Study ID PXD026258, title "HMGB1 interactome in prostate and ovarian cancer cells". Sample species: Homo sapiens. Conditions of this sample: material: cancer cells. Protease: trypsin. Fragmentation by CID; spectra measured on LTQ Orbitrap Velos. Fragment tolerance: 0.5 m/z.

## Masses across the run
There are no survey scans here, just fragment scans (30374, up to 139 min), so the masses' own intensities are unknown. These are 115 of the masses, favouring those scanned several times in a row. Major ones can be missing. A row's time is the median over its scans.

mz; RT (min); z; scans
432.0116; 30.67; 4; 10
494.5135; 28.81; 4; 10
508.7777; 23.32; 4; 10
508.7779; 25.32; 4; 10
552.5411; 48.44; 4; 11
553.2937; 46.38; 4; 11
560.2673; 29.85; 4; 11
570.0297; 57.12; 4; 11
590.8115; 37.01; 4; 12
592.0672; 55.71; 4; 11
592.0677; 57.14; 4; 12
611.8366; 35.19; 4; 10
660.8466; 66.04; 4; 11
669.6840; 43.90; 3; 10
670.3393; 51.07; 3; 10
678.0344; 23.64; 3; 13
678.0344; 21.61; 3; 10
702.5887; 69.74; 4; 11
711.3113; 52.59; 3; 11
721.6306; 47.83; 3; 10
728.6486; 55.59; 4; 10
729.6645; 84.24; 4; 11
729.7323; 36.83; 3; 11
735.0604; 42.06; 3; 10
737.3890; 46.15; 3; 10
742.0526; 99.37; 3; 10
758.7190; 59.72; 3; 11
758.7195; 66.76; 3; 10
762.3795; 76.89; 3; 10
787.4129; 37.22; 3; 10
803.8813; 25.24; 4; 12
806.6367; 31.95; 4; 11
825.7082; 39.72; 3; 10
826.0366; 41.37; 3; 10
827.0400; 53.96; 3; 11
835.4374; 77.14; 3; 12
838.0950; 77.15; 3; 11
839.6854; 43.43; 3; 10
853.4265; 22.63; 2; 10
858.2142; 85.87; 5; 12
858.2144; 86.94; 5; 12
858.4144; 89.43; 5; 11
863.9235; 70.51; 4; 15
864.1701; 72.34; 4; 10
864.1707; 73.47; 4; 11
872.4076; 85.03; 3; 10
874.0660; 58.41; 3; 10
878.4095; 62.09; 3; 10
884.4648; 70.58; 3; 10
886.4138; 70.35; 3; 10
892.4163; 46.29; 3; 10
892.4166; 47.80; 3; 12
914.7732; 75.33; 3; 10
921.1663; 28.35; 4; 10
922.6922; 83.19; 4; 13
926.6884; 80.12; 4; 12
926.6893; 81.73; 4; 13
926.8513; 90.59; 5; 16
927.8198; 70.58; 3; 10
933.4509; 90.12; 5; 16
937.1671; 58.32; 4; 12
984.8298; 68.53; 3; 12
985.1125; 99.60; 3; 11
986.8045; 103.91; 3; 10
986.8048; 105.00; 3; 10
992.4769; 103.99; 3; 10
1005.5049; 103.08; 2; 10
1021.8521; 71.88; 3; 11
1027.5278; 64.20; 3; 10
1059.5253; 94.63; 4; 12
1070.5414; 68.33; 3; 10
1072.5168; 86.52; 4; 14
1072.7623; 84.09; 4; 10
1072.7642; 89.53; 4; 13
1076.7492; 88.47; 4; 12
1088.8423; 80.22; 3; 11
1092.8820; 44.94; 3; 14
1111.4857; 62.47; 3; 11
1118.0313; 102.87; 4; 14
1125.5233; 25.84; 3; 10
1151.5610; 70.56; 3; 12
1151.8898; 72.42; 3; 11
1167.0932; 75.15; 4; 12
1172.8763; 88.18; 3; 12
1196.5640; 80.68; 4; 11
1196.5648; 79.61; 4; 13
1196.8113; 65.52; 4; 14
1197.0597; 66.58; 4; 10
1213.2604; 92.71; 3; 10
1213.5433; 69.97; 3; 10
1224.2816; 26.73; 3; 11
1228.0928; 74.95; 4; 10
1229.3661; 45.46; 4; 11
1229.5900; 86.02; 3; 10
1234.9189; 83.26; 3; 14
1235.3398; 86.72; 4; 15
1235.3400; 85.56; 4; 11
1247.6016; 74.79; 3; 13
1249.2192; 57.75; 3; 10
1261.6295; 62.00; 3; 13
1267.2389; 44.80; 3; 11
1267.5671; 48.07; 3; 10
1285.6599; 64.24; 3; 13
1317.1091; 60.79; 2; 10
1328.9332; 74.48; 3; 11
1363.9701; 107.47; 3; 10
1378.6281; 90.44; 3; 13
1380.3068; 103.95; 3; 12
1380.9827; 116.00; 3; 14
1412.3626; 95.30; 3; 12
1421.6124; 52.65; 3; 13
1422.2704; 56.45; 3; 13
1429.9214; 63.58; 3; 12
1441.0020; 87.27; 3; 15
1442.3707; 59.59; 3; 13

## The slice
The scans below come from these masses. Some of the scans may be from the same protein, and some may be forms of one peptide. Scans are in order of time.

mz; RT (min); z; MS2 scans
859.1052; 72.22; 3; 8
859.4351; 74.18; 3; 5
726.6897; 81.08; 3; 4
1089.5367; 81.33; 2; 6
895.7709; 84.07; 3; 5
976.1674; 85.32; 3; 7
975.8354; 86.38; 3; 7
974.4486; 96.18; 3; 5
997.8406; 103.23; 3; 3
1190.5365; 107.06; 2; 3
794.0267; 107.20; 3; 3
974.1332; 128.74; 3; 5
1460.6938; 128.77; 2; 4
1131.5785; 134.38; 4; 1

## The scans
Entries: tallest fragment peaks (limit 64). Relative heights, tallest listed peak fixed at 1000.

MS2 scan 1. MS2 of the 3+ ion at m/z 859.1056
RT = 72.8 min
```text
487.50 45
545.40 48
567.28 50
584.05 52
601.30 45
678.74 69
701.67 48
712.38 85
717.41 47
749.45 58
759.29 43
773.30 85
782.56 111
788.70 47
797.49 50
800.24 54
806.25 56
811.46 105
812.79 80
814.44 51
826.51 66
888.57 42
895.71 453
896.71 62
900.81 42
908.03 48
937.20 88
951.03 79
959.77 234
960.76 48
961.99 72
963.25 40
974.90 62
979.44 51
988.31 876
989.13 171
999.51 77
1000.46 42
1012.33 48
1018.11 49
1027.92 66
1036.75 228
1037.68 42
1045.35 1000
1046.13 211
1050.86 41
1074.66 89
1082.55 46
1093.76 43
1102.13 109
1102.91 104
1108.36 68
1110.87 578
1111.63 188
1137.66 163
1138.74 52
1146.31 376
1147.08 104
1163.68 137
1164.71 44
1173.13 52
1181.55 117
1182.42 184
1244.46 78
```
Plausible peptides:
1) VNAAMNGQLPFAVVGSMDEVKVGNK [90%]
Source protein: Septin-10 (SEPTIN10, Q9P0V9)
Annotated peaks: 545.40: y5, 773.30: y7, 888.57: y8, 1163.68: y11, 895.71: y17^2+, 959.77: y18^2+, 988.31: y19^2+, 1045.35: y20^2+, 1110.87: y21^2+, 1146.31: y22^2+, 1181.55: y23^2+, 601.30: b6, 1164.71: y11 M+1

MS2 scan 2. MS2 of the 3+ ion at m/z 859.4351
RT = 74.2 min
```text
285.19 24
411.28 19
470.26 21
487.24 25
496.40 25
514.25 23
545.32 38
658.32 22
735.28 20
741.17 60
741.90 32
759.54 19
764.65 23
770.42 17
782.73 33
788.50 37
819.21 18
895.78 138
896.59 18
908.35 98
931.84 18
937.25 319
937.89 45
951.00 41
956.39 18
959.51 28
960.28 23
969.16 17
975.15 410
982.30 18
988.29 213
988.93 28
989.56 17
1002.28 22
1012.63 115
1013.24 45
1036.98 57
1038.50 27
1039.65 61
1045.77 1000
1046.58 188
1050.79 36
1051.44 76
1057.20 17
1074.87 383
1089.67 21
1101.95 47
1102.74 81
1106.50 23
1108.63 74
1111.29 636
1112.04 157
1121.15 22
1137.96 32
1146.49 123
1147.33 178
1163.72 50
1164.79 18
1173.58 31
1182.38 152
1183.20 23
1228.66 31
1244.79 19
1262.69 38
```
Relative to scan 1, this peptide measures about 0.99 Da heavier. The peaks in common include that scan's y5, y11, y17^2+, y18^2+, y19^2+, y20^2+ and y21^2+.
Plausible peptides:
1) VNAAMN[Deamidated]GQLPFAVVGSMDEVKVGNK [80%]
2) VNAAMNGQ[Deamidated]LPFAVVGSMDEVKVGNK [10%]
Source protein: Septin-10 (SEPTIN10, Q9P0V9)
Annotated peaks for the leading candidate: 545.32: y5, 1106.50: y10, 1163.72: y11, 1262.69: y12, 895.78: y17^2+, 959.51: y18^2+, 988.29: y19^2+, 1045.77: y20^2+, 1111.29: y21^2+, 1182.38: y23^2+, 285.19: b3, 487.24: b5, 470.26: b5-NH3, 1146.49: y22^2+ or y11-NH3, 1164.79: y11 M+1

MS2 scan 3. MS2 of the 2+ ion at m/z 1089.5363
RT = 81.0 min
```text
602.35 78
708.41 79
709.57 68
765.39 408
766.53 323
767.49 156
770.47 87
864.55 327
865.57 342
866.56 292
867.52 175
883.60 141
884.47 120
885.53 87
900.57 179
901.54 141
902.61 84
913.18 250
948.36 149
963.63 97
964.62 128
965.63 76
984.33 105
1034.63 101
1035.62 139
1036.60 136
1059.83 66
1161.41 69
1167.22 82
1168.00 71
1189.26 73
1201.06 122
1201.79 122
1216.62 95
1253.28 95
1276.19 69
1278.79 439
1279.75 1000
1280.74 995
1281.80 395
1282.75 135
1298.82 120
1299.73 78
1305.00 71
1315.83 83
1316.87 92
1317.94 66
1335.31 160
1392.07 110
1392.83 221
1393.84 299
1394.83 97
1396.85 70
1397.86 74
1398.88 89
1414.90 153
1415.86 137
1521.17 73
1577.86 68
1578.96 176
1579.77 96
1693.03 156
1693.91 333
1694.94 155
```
Plausible peptides:
1) VNAAMN[Deamidated]GQLPFAVVGSMDEVK [65%]
2) VNAAMNGQ[Deamidated]LPFAVVGSMDEVK [10%]
3) VN[Deamidated]AAMNGQLPFAVVGSMDEVK [10%]
Source protein: Septin-10 (SEPTIN10, Q9P0V9)
Annotated peaks for the leading candidate: 708.41: y6, 765.39: y7, 864.55: y8, 963.63: y9, 1034.63: y10, 1278.79: y12, 1392.07: y13, 602.35: b6, 900.57: b9, 770.47: b8-NH3, 883.60: b9-NH3, 1396.85: b14-NH3, 1397.86: b14-NH3 M+1

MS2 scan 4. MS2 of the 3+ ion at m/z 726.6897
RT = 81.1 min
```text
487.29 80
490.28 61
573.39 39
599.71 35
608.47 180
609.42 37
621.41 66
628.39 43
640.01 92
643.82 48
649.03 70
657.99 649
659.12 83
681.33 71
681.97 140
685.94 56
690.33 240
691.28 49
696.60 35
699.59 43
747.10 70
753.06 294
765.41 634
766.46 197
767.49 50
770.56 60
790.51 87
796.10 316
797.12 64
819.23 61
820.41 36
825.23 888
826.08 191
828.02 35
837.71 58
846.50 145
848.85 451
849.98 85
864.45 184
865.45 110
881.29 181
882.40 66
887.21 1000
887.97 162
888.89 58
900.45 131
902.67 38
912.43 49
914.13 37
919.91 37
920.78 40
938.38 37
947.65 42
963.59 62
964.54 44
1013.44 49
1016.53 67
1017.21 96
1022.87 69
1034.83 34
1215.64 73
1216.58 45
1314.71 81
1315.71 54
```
Against scan 1, the neutral mass is about 397.25 Da lighter. Shifted by that mass, divided by the ion's charge: scan 1's y17^2+ to 696.60 (y13^2+ here), y20^2+ to 846.50 (y16^2+ here), y22^2+ to 947.65 (y18^2+ here).
Plausible peptides:
1) VNAAMN[Deamidated]GQLPFAVVGSMDEVK [98%]
Source protein: Septin-10 (SEPTIN10, Q9P0V9)
Annotated peaks: 490.28: y4, 621.41: y5, 765.41: y7, 864.45: y8, 963.59: y9, 640.01: y12^2+, 696.60: y13^2+, 846.50: y16^2+, 947.65: y18^2+, 487.29: b5, 900.45: b9, 1215.64: b12, 608.47: b12^2+, 1314.71: b13, 657.99: b13^2+, 690.33: y6-H2O, 691.28: y6-H2O M+1, 766.46: y7 M+1, 865.45: y8 M+1, 964.54: y9 M+1, 1216.58: b12 M+1, 1315.71: b13 M+1

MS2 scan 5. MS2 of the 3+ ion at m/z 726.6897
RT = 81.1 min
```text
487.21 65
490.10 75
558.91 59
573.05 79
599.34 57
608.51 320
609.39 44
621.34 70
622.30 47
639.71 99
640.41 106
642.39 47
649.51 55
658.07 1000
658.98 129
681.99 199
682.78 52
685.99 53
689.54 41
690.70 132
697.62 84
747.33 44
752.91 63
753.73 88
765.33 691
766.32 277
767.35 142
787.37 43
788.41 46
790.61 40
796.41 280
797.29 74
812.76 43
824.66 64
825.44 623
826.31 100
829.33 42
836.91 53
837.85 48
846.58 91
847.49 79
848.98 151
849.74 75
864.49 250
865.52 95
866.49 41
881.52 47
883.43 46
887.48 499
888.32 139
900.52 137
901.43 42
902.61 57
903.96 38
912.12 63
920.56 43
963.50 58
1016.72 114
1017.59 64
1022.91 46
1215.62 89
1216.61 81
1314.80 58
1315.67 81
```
Same precursor as scan 4 and at about the same time. Shared peaks include scan 4's b13, b13^2+, y5, y7, y8, y9, y12^2+ and y16^2+.
Plausible peptides:
1) VNAAMN[Deamidated]GQLPFAVVGSMDEVK [90%]
Source protein: Septin-10 (SEPTIN10, Q9P0V9)
Annotated peaks: 621.34: y5, 765.33: y7, 864.49: y8, 963.50: y9, 639.71: y12^2+, 846.58: y16^2+, 912.12: y17^2+, 487.21: b5, 787.37: b8, 900.52: b9, 573.05: b11^2+, 1215.62: b12, 608.51: b12^2+, 1314.80: b13, 658.07: b13^2+, 902.61: b18^2+, 1016.72: b20^2+, 747.33: y7-H2O, 883.43: b9-NH3, 766.32: y7 M+1, 865.52: y8 M+1, 901.43: b9 M+1, 1216.61: b12 M+1

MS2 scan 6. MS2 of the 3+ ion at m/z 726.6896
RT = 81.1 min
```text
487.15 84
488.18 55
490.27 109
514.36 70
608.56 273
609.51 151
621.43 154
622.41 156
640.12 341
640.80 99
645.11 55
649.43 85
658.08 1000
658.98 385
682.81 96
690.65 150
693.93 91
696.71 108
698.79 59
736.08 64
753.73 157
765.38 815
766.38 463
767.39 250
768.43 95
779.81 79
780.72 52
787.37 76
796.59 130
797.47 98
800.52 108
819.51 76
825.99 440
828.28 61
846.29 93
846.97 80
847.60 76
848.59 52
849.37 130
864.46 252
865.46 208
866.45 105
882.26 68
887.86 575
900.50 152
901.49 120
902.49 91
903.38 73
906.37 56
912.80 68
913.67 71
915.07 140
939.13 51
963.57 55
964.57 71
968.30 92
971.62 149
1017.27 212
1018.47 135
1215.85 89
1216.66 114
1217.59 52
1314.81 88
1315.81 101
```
Same precursor as scan 4 and at about the same time. Shared peaks include that scan's b13^2+, y4, y5, y7, y8, y9, y12^2+ and y13^2+.
Plausible peptides:
1) VNAAMN[Deamidated]GQLPFAVVGSMDEVK [75%]
2) VN[Deamidated]AAMNGQLPFAVVGSMDEVK [10%]
Source protein: Septin-10 (SEPTIN10, Q9P0V9)
Annotated peaks for the leading candidate: 490.27: y4, 621.43: y5, 765.38: y7, 864.46: y8, 963.57: y9, 640.12: y12^2+, 696.71: y13^2+, 487.15: b5, 787.37: b8, 900.50: b9, 608.56: b12^2+, 1314.81: b13, 658.08: b13^2+, 736.08: b15^2+, 766.38: y7 M+1

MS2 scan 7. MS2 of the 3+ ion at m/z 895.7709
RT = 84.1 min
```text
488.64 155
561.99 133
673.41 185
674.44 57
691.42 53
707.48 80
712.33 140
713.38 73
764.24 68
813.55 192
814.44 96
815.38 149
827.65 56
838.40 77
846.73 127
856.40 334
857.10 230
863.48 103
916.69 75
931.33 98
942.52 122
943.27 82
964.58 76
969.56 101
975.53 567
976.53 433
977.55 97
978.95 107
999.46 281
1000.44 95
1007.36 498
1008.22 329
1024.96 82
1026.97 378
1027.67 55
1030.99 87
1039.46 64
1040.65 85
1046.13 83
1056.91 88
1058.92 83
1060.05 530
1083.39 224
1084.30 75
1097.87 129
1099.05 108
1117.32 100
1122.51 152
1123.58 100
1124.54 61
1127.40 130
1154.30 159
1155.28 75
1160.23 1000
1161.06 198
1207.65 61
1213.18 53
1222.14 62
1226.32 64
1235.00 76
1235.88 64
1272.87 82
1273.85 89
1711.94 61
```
Plausible peptides:
1) LMSELVSN[Deamidated]GVQIYQFPTDDDTIAK [50%]
2) LMSELVSNGVQ[Deamidated]IYQFPTDDDTIAK [25%]
3) LMSELVSNGVQIYQ[Deamidated]FPTDDDTIAK [10%]
Source protein: Septin-10 (SEPTIN10, Q9P0V9)
Annotated peaks for the leading candidate: 975.53: y9, 1122.51: y10, 561.99: y10^2+, 707.48: y12^2+, 764.24: y13^2+, 1007.36: y18^2+, 1056.91: y19^2+, 673.41: b6, 1272.87: b12, 856.40: b15^2+, 1127.40: b20^2+, 1235.00: b22^2+, 674.44: b6 M+1, 976.53: y9 M+1, 1123.58: y10 M+1

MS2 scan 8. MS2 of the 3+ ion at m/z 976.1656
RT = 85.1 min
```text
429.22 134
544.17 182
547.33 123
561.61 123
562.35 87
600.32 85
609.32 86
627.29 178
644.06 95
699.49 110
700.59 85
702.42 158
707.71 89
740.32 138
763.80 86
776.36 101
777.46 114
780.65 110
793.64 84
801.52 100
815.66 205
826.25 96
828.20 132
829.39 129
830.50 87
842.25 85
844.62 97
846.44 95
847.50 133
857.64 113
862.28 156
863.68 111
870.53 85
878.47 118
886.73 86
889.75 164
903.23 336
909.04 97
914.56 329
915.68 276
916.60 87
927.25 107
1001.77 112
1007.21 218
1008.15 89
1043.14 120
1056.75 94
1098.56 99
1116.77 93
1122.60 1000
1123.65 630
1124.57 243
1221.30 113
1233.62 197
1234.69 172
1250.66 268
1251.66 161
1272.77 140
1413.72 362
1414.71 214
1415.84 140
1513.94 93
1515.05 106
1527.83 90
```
Plausible peptides:
1) IKLMSELVSN[Deamidated]GVQIYQFPTDDDTIAK [95%]
Source protein: Septin-10 (SEPTIN10, Q9P0V9)
Annotated peaks: 547.33: y5, 777.46: y7, 878.47: y8, 1122.60: y10, 1250.66: y11, 1413.72: y12, 763.80: y13^2+, 828.20: y14^2+, 1007.21: y18^2+, 1056.75: y19^2+, 1221.30: y22^2+, 702.42: b6, 815.66: b7, 914.56: b8, 1001.77: b9, 1116.77: b10, 1272.77: b12, 1513.94: b14, 903.23: b16^2+, 1233.62: y11-NH3, 1123.65: y10 M+1, 1234.69: y11-NH3 M+1, 1251.66: y11 M+1, 1414.71: y12 M+1, 1515.05: b14 M+1

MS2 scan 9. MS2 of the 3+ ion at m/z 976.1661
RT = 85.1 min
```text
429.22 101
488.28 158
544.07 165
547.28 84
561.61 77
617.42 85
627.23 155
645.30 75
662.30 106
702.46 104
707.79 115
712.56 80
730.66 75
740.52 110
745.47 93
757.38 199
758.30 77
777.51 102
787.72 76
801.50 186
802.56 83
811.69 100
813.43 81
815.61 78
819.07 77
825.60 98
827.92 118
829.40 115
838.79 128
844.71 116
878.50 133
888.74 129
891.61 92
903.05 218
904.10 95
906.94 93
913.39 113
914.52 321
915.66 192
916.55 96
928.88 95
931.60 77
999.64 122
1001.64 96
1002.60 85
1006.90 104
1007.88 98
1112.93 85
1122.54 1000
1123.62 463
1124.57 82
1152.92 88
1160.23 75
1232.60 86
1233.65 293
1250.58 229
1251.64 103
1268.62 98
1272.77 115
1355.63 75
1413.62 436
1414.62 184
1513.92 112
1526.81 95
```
The same precursor as scan 8 and at about the same time. Shared peaks include that scan's y5, y7, y8, y10, y11, y12, y14^2+ and y18^2+.
Plausible peptides:
1) IKLMSELVSN[Deamidated]GVQIYQFPTDDDTIAK [90%]
Source protein: Septin-10 (SEPTIN10, Q9P0V9)
Annotated peaks: 547.28: y5, 662.30: y6, 777.51: y7, 878.50: y8, 488.28: y9^2+, 1122.54: y10, 1250.58: y11, 1413.62: y12, 1526.81: y13, 827.92: y14^2+, 1006.90: y18^2+, 1112.93: y20^2+, 702.46: b6, 815.61: b7, 914.52: b8, 1001.64: b9, 1272.77: b12, 1513.92: b14, 757.38: b14^2+, 903.05: b16^2+, 1355.63: b24^2+, 645.30: y6-NH3, 1232.60: y11-H2O, 819.07: y14-H2O^2+, 915.66: b8 M+1, 1123.62: y10 M+1, 1251.64: y11 M+1, 1414.62: y12 M+1

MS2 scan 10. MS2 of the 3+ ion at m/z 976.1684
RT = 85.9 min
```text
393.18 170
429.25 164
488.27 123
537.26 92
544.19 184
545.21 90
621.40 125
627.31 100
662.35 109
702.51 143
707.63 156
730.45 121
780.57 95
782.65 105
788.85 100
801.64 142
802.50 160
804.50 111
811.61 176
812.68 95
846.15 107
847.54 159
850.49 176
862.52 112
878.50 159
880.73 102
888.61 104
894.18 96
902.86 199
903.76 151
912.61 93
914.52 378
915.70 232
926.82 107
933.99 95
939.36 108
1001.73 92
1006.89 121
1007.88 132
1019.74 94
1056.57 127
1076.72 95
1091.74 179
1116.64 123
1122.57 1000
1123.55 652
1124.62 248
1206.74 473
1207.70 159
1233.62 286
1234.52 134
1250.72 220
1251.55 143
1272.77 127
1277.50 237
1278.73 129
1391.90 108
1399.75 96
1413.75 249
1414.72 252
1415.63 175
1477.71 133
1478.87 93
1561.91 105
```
Plausible peptides:
1) IKLMSELVSN[Deamidated]GVQIYQFPTDDDTIAK [45%]
2) IKLMSELVSNGVQIYQFPTDDDTIAK via the M+1 peak [40%]
Source protein: Septin-10 (SEPTIN10, Q9P0V9)
Annotated peaks for the leading candidate: 662.35: y6, 878.50: y8, 488.27: y9^2+, 1122.57: y10, 1250.72: y11, 1413.75: y12, 707.63: y12^2+, 1056.57: y19^2+, 702.51: b6, 914.52: b8, 1001.73: b9, 1116.64: b10, 1272.77: b12, 1233.62: y11-NH3, 894.18: b16-H2O^2+, 915.70: b8 M+1, 1123.55: y10 M+1, 1234.52: y11-NH3 M+1, 1251.55: y11 M+1, 1414.72: y12 M+1

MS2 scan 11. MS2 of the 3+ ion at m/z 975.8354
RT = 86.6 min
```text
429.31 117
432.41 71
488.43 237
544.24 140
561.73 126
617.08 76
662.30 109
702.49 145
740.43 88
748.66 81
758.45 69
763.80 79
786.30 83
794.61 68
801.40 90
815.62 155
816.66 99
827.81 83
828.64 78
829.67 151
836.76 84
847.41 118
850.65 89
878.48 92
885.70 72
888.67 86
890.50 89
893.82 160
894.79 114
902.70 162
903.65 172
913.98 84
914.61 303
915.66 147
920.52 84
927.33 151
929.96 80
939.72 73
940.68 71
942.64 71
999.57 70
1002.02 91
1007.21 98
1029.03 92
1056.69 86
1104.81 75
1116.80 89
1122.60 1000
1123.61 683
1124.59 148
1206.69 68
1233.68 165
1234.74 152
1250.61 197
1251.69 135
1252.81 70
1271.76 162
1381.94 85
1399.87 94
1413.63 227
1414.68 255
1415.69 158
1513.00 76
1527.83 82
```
Against scan 8, the neutral mass is about 0.99 Da lighter. The peaks in common include scan 8's b6, b7, b8, y8, y10, y11, y12 and y13^2+.
Plausible peptides:
1) IKLMSELVSNGVQIYQFPTDDDTIAK [99%]
Source protein: Septin-10 (SEPTIN10, Q9P0V9)
Annotated peaks: 432.41: y4, 662.30: y6, 878.48: y8, 488.43: y9^2+, 1122.60: y10, 1250.61: y11, 1413.63: y12, 763.80: y13^2+, 702.49: b6, 815.62: b7, 914.61: b8, 1271.76: b12, 1399.87: b13, 1513.00: b14, 902.70: b16^2+, 1233.68: y11-NH3, 829.67: b15-H2O^2+, 816.66: b7 M+1, 915.66: b8 M+1, 1123.61: y10 M+1, 1234.74: y11-NH3 M+1, 1251.69: y11 M+1

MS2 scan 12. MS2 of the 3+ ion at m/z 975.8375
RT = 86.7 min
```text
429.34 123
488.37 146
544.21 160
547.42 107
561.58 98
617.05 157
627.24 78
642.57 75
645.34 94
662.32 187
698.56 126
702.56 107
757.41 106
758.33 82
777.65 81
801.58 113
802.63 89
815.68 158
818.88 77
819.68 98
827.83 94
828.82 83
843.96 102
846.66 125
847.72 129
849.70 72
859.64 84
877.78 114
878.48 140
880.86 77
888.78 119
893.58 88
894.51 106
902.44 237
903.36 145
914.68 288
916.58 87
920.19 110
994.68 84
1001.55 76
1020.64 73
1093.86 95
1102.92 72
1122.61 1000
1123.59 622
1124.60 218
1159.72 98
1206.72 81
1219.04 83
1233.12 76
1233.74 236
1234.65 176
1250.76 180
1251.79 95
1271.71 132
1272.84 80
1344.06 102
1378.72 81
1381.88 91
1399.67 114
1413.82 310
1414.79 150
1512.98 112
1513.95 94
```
The same precursor as scan 11 and at about the same time. Recurring here: that scan's b14, b16^2+, y6, y8, y9^2+, y10, y11 and y12.
Plausible peptides:
1) IKLMSELVSNGVQIYQFPTDDDTIAK [99%]
Source protein: Septin-10 (SEPTIN10, Q9P0V9)
Annotated peaks: 547.42: y5, 662.32: y6, 777.65: y7, 878.48: y8, 488.37: y9^2+, 1122.61: y10, 1250.76: y11, 1413.82: y12, 827.83: y14^2+, 877.78: y15^2+, 702.56: b6, 815.68: b7, 914.68: b8, 1001.55: b9, 1271.71: b12, 1399.67: b13, 1512.98: b14, 757.41: b14^2+, 902.44: b16^2+, 645.34: y6-NH3, 818.88: y14-H2O^2+, 893.58: b16-H2O^2+, 1123.59: y10 M+1, 1251.79: y11 M+1, 1272.84: b12 M+1, 1414.79: y12 M+1, 1513.95: b14 M+1

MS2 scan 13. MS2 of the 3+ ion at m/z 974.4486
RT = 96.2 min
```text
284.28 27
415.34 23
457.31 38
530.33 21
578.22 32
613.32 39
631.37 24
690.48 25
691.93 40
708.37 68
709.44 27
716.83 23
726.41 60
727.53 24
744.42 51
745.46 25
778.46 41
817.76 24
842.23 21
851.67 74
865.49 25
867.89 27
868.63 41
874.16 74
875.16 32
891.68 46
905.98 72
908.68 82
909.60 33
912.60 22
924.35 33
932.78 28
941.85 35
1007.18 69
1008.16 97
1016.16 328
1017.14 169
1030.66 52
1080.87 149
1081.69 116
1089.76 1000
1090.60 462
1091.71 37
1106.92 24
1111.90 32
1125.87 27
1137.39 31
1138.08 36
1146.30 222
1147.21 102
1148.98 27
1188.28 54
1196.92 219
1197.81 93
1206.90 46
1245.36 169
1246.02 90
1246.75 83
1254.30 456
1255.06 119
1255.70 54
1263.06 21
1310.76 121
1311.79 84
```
Plausible peptides:
1) STLIDTLFNTNFEDYESSHFCPNVK [90%]
Source protein: Septin-10 (SEPTIN10, Q9P0V9)
Annotated peaks: 457.31: y4, 908.68: y15^2+, 1016.16: y17^2+, 1089.76: y18^2+, 1146.30: y19^2+, 1196.92: y20^2+, 1254.30: y21^2+, 415.34: b4, 530.33: b5, 631.37: b6, 744.42: b7, 891.68: b8, 613.32: b6-H2O, 726.41: b7-H2O, 1080.87: y18-H2O^2+ or y18-NH3^2+, 1245.36: y21-H2O^2+ or y21-NH3^2+, 1310.76: y22^2+ or y11, 727.53: b7-H2O M+1, 745.46: b7 M+1

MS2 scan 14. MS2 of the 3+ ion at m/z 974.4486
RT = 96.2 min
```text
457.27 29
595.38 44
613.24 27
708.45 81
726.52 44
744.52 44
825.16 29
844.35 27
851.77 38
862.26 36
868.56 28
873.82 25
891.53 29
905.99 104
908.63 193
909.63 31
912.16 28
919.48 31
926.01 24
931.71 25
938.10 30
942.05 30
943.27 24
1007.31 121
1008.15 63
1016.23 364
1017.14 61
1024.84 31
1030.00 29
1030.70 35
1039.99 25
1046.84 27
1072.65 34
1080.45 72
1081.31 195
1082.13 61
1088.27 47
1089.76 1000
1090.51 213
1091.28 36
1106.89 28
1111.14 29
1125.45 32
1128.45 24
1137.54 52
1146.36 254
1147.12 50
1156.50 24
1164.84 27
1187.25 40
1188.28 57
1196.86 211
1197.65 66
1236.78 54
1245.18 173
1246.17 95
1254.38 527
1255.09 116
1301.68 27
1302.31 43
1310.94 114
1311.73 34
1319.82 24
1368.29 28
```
Same precursor as scan 13 and at about the same time. Shared peaks include scan 13's b8, y4, y15^2+, y17^2+, y18^2+, y19^2+, y20^2+ and y21^2+.
Plausible peptides:
1) STLIDTLFNTNFEDYESSHFCPNVK [90%]
Source protein: Septin-10 (SEPTIN10, Q9P0V9)
Annotated peaks: 457.27: y4, 844.35: y7, 908.63: y15^2+, 1016.23: y17^2+, 1089.76: y18^2+, 1146.36: y19^2+, 1196.86: y20^2+, 1254.38: y21^2+, 1310.94: y22^2+, 744.52: b7, 891.53: b8, 1245.18: y21-H2O^2+, 905.99: y23-H2O^3+, 1007.31: y17-H2O^2+ or y17-NH3^2+

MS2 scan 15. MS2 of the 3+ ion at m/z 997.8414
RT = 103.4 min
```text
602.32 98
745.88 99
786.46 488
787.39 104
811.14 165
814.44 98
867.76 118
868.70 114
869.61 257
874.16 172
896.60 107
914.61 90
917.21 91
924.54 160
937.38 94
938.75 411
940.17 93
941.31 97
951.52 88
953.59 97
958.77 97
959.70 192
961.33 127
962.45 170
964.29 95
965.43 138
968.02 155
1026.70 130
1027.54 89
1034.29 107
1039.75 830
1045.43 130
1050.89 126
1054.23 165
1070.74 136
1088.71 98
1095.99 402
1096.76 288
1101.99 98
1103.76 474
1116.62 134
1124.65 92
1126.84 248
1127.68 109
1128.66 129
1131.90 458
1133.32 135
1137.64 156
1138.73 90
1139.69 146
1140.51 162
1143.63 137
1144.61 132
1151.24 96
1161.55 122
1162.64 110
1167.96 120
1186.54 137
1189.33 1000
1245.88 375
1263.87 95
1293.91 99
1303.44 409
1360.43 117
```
Plausible peptides:
1) SSVLDIDALMAEYQELSLKVPGEAQER [90%]
Source protein: Uncharacterized protein KIAA1671 (KIAA1671, Q9BY89)
Annotated peaks: 786.46: y7, 1126.84: y10, 874.16: y15^2+, 938.75: y16^2+, 1039.75: y18^2+, 1095.99: y19^2+, 1131.90: y20^2+, 1189.33: y21^2+, 1303.44: y23^2+, 914.61: b9, 1116.62: b11, 1054.23: b19^2+, 1103.76: b20^2+, 896.60: b9-H2O, 1245.88: y22^2+ or b12, 787.39: y7 M+1, 1127.68: y10 M+1

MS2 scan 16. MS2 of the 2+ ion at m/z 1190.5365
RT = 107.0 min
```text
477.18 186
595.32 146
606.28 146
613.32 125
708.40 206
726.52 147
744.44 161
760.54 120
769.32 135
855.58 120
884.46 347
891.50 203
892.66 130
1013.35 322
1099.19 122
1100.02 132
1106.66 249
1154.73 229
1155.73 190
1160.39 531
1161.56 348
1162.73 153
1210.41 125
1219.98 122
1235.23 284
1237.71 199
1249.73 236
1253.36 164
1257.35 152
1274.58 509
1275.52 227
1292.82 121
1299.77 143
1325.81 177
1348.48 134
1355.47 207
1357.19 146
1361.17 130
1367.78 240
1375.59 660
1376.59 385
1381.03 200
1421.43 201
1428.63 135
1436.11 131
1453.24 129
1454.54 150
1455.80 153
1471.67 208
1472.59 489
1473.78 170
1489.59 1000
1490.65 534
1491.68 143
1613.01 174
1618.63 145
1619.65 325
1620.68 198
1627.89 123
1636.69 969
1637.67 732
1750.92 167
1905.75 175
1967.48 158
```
Plausible peptides:
1) STLIDTLFNTNFEDYESSHF [99%]
Source protein: Septin-10 (SEPTIN10, Q9P0V9)
Annotated peaks: 477.18: y4, 606.28: y5, 769.32: y6, 884.46: y7, 1013.35: y8, 1160.39: y9, 1274.58: y10, 1375.59: y11, 1489.59: y12, 1636.69: y13, 744.44: b7, 891.50: b8, 1106.66: b10, 1367.78: b12, 1471.67: y12-H2O, 1472.59: y12-NH3, 1619.65: y13-NH3, 613.32: b6-H2O, 726.52: b7-H2O, 892.66: b8 M+1, 1161.56: y9 M+1, 1275.52: y10 M+1, 1376.59: y11 M+1, 1473.78: y12-NH3 M+1, 1490.65: y12 M+1, 1620.68: y13-NH3 M+1, 1637.67: y13 M+1

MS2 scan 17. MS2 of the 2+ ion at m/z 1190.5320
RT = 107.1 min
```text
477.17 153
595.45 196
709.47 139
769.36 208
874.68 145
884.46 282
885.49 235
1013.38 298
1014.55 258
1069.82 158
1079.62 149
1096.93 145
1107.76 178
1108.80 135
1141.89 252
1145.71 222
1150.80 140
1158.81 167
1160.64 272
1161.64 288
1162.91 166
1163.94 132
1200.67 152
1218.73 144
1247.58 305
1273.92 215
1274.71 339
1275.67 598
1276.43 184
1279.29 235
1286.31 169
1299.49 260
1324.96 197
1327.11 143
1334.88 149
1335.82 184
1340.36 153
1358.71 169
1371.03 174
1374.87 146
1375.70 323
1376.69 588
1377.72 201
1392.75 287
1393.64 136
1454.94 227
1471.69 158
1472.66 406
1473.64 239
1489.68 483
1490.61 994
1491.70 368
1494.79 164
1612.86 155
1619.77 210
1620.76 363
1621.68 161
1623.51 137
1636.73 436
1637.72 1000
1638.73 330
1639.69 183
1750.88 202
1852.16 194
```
Same precursor as scan 16 and at about the same time. Shared peaks include that scan's y6, y7, y8, y9, y10, y11, y12 and y13.
Plausible peptides:
1) STLIDTLFNTNFEDYESSHF [99%]
Source protein: Septin-10 (SEPTIN10, Q9P0V9)
Annotated peaks: 477.17: y4, 769.36: y6, 884.46: y7, 1013.38: y8, 1160.64: y9, 1274.71: y10, 1375.70: y11, 1489.68: y12, 1636.73: y13, 1096.93: y18^2+, 1358.71: y11-NH3, 1471.69: y12-H2O, 1472.66: y12-NH3, 1619.77: y13-NH3, 1473.64: y12-NH3 M+1

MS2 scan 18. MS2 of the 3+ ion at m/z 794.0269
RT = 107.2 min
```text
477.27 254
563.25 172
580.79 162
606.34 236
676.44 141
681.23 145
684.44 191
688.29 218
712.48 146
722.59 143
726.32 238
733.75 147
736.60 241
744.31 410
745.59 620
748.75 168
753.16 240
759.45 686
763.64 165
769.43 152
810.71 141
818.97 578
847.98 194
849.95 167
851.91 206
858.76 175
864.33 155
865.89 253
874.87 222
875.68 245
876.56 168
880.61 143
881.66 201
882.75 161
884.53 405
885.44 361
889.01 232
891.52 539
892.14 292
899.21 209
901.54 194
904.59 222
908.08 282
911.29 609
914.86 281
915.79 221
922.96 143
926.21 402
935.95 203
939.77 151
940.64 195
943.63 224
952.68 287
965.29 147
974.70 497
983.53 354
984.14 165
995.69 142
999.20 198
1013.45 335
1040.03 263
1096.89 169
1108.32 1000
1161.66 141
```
The same neutral mass as scan 16, at another charge and at about the same time. Recurring here: scan 16's b8, y4, y5, y6, y7 and y8.
Plausible peptides:
1) STLIDTLFNTNFEDYESSHF [99%]
Source protein: Septin-10 (SEPTIN10, Q9P0V9)
Annotated peaks: 477.27: y4, 606.34: y5, 769.43: y6, 884.53: y7, 1013.45: y8, 580.79: y9^2+, 688.29: y11^2+, 745.59: y12^2+, 818.97: y13^2+, 875.68: y14^2+, 926.21: y15^2+, 983.53: y16^2+, 891.52: b8, 684.44: b12^2+, 952.68: b16^2+, 1108.32: b19^2+

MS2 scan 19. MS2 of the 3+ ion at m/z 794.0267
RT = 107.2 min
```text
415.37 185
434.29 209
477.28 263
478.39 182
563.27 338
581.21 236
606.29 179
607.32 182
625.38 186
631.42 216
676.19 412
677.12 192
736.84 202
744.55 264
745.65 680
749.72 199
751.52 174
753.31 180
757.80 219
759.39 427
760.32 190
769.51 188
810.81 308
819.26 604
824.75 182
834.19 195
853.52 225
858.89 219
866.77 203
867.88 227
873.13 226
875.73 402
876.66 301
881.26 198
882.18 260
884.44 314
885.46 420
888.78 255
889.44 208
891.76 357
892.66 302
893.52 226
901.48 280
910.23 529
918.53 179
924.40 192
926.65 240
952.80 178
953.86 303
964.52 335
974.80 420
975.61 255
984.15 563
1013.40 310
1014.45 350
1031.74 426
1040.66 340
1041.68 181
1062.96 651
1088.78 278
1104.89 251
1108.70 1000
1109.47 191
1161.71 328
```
Same neutral mass as scan 16, in a different charge state and at about the same time. The peaks in common include scan 16's b7, y4, y5, y6, y7 and y8.
Plausible peptides:
1) STLIDTLFNTNFEDYESSHF [99%]
Source protein: Septin-10 (SEPTIN10, Q9P0V9)
Annotated peaks: 477.28: y4, 606.29: y5, 769.51: y6, 884.44: y7, 1013.40: y8, 745.65: y12^2+, 819.26: y13^2+, 875.73: y14^2+, 415.37: b4, 631.42: b6, 744.55: b7, 952.80: b16^2+

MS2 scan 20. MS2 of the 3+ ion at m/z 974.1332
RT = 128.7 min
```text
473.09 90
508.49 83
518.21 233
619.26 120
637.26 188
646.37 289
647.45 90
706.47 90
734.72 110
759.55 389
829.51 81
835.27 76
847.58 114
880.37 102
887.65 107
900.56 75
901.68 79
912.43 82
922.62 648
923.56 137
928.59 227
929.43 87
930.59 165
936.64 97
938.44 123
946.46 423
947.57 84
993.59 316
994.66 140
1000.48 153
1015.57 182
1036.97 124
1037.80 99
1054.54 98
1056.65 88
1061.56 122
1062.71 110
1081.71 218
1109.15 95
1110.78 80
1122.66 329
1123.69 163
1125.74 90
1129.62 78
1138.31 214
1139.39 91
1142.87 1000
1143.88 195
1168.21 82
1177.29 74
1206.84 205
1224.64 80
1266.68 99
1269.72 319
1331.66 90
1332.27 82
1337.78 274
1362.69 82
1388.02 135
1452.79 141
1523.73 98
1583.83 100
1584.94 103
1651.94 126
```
Plausible peptides:
1) EESYQPIVDYIDAQFEAYLQEELK [99%]
Source protein: Septin-10 (SEPTIN10, Q9P0V9)
Annotated peaks: 518.21: y4, 646.37: y5, 759.55: y6, 922.62: y7, 993.59: y8, 1122.66: y9, 1269.72: y10, 1583.83: y13, 930.59: y15^2+, 1142.87: y19^2+, 1206.84: y20^2+, 637.26: b5, 847.58: b7, 946.46: b8, 1061.56: b9, 1224.64: b10, 1337.78: b11, 1452.79: b12, 1523.73: b13, 1651.94: b14, 1081.71: b18^2+, 1138.31: b19^2+, 1266.68: b21^2+, 619.26: b5-H2O, 829.51: b7-H2O, 928.59: b8-H2O, 1388.02: b23^2+ or y23-NH3^2+, 647.45: y5 M+1, 923.56: y7 M+1, 929.43: b8-H2O M+1, 947.57: b8 M+1, 994.66: y8 M+1, 1123.69: y9 M+1, 1584.94: y13 M+1

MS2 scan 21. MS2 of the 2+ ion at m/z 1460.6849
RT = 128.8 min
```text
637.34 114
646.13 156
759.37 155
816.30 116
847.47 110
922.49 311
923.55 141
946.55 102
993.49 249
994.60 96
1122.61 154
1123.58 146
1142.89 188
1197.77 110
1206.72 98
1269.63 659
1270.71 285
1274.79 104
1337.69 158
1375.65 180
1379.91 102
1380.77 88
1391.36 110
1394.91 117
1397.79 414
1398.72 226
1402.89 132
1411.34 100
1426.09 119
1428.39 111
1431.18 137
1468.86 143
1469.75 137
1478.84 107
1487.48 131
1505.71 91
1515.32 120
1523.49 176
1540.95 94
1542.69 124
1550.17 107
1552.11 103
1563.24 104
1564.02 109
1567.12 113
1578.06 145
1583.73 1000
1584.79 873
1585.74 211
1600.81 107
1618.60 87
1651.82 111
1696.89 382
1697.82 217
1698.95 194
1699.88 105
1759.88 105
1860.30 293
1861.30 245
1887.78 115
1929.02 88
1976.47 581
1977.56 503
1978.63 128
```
Same neutral mass as scan 20, at another charge and at about the same time. Recurring here: scan 20's y5, y6, y7, y8, y9, y10, y13 and y19^2+.
Plausible peptides:
1) EESYQPIVDYIDAQFEAYLQEELK [99%]
Source protein: Septin-10 (SEPTIN10, Q9P0V9)
Annotated peaks: 646.13: y5, 759.37: y6, 922.49: y7, 993.49: y8, 1122.61: y9, 1269.63: y10, 1397.79: y11, 1468.86: y12, 1583.73: y13, 1696.89: y14, 1142.89: y19^2+, 637.34: b5, 847.47: b7, 946.55: b8, 1337.69: b11, 1651.82: b14, 1505.71: b13-H2O, 1206.72: y20^2+ or b10-H2O, 923.55: y7 M+1, 994.60: y8 M+1, 1270.71: y10 M+1, 1398.72: y11 M+1, 1469.75: y12 M+1, 1584.79: y13 M+1, 1697.82: y14 M+1

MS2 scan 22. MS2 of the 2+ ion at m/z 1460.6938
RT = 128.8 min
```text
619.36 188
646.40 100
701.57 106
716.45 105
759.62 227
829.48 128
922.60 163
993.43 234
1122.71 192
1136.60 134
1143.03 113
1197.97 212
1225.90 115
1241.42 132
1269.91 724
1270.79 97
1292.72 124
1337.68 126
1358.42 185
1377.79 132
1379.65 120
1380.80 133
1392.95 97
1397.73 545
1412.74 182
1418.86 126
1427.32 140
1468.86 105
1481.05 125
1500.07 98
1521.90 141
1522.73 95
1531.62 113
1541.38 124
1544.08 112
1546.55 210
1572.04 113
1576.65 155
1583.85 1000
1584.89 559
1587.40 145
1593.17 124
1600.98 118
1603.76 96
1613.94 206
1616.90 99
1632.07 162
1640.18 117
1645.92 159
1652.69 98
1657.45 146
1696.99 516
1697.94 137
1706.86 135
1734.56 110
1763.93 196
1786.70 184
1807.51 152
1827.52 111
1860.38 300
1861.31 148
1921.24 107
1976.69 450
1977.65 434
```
Same neutral mass as scan 20, in a different charge state and at about the same time. Recurring here: scan 20's y5, y6, y7, y8, y9, y10, y13 and y19^2+.
Plausible peptides:
1) EESYQPIVDYIDAQFEAYLQEELK [99%]
Source protein: Septin-10 (SEPTIN10, Q9P0V9)
Annotated peaks: 646.40: y5, 759.62: y6, 922.60: y7, 993.43: y8, 1122.71: y9, 1269.91: y10, 1397.73: y11, 1468.86: y12, 1583.85: y13, 1696.99: y14, 1143.03: y19^2+, 1337.68: b11, 1380.80: y11-NH3, 619.36: b5-H2O, 716.45: b6-H2O, 829.48: b7-H2O, 1270.79: y10 M+1, 1584.89: y13 M+1, 1697.94: y14 M+1

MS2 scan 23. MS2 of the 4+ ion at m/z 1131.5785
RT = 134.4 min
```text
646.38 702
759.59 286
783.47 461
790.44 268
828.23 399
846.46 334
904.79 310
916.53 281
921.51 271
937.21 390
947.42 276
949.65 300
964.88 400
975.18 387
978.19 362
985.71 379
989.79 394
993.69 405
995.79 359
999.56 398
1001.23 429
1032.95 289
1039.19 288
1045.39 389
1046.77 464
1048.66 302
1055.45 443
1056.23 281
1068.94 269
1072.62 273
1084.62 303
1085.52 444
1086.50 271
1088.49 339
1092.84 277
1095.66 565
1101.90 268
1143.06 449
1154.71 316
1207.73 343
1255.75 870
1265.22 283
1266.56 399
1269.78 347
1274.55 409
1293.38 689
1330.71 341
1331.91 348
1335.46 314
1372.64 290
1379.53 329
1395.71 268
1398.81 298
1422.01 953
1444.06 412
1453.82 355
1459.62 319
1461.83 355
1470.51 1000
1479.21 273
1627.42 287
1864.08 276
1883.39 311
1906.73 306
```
Plausible peptides:
1) LTIVNTVGFGDQINKEESYQPIVDYIDAQFEAYLQEELK via the M+3 peak [45%]
2) LTIVN[Deamidated]TVGFGDQINKEESYQPIVDYIDAQFEAYLQEELK via the M+2 peak [10%]
3) LTIVNTVGFGDQIN[Deamidated]KEESYQPIVDYIDAQFEAYLQEELK via the M+2 peak [10%]
4) LTIVNTVGFGDQINKEESYQPIVDYIDAQ[Deamidated]FEAYLQEELK via the M+2 peak [5%]
Source protein: Septin-10 (SEPTIN10, Q9P0V9), if the peptide is right
Annotated peaks for the leading candidate: 646.38: y5, 759.59: y6, 993.69: y8, 1269.78: y10, 1143.06: y19^2+, 1331.91: y22^2+, 1092.84: y27^3+, 1055.45: b19^2+

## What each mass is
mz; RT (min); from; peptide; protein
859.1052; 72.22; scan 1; VNAAMNGQLPFAVVGSMDEVKVGNK; SEPTIN10
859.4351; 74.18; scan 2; VNAAMN[Deamidated]GQLPFAVVGSMDEVKVGNK (site uncertain); SEPTIN10
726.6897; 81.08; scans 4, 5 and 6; VNAAMN[Deamidated]GQLPFAVVGSMDEVK; SEPTIN10
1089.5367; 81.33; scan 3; VNAAMN[Deamidated]GQLPFAVVGSMDEVK (site uncertain); SEPTIN10
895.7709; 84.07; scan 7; LMSELVSN[Deamidated]GVQIYQFPTDDDTIAK (site uncertain); SEPTIN10
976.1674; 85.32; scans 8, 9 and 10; IKLMSELVSN[Deamidated]GVQIYQFPTDDDTIAK; SEPTIN10
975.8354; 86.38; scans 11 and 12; IKLMSELVSNGVQIYQFPTDDDTIAK; SEPTIN10
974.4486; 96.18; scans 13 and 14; STLIDTLFNTNFEDYESSHFCPNVK; SEPTIN10
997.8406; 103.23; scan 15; SSVLDIDALMAEYQELSLKVPGEAQER; KIAA1671
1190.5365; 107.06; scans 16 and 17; STLIDTLFNTNFEDYESSHF; SEPTIN10
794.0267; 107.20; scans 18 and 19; STLIDTLFNTNFEDYESSHF; SEPTIN10
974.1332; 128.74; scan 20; EESYQPIVDYIDAQFEAYLQEELK; SEPTIN10
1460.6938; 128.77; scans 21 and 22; EESYQPIVDYIDAQFEAYLQEELK; SEPTIN10
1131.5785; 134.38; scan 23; LTIVNTVGFGDQINKEESYQPIVDYIDAQFEAYLQEELK via the M+3 peak (only a guess); SEPTIN10, if the peptide is right

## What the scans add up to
- Scans 1, 2, 3, 4, 5, 6, 7, 8, 9, 10, 11, 12, 13, 14, 16, 17, 18, 19, 20, 21 and 22: 7 peptides of Septin-10 (SEPTIN10, Q9P0V9). These scans cover residues 80-104, 136-159 and 223-273 of its 454 residues. Scan 23 may belong here too.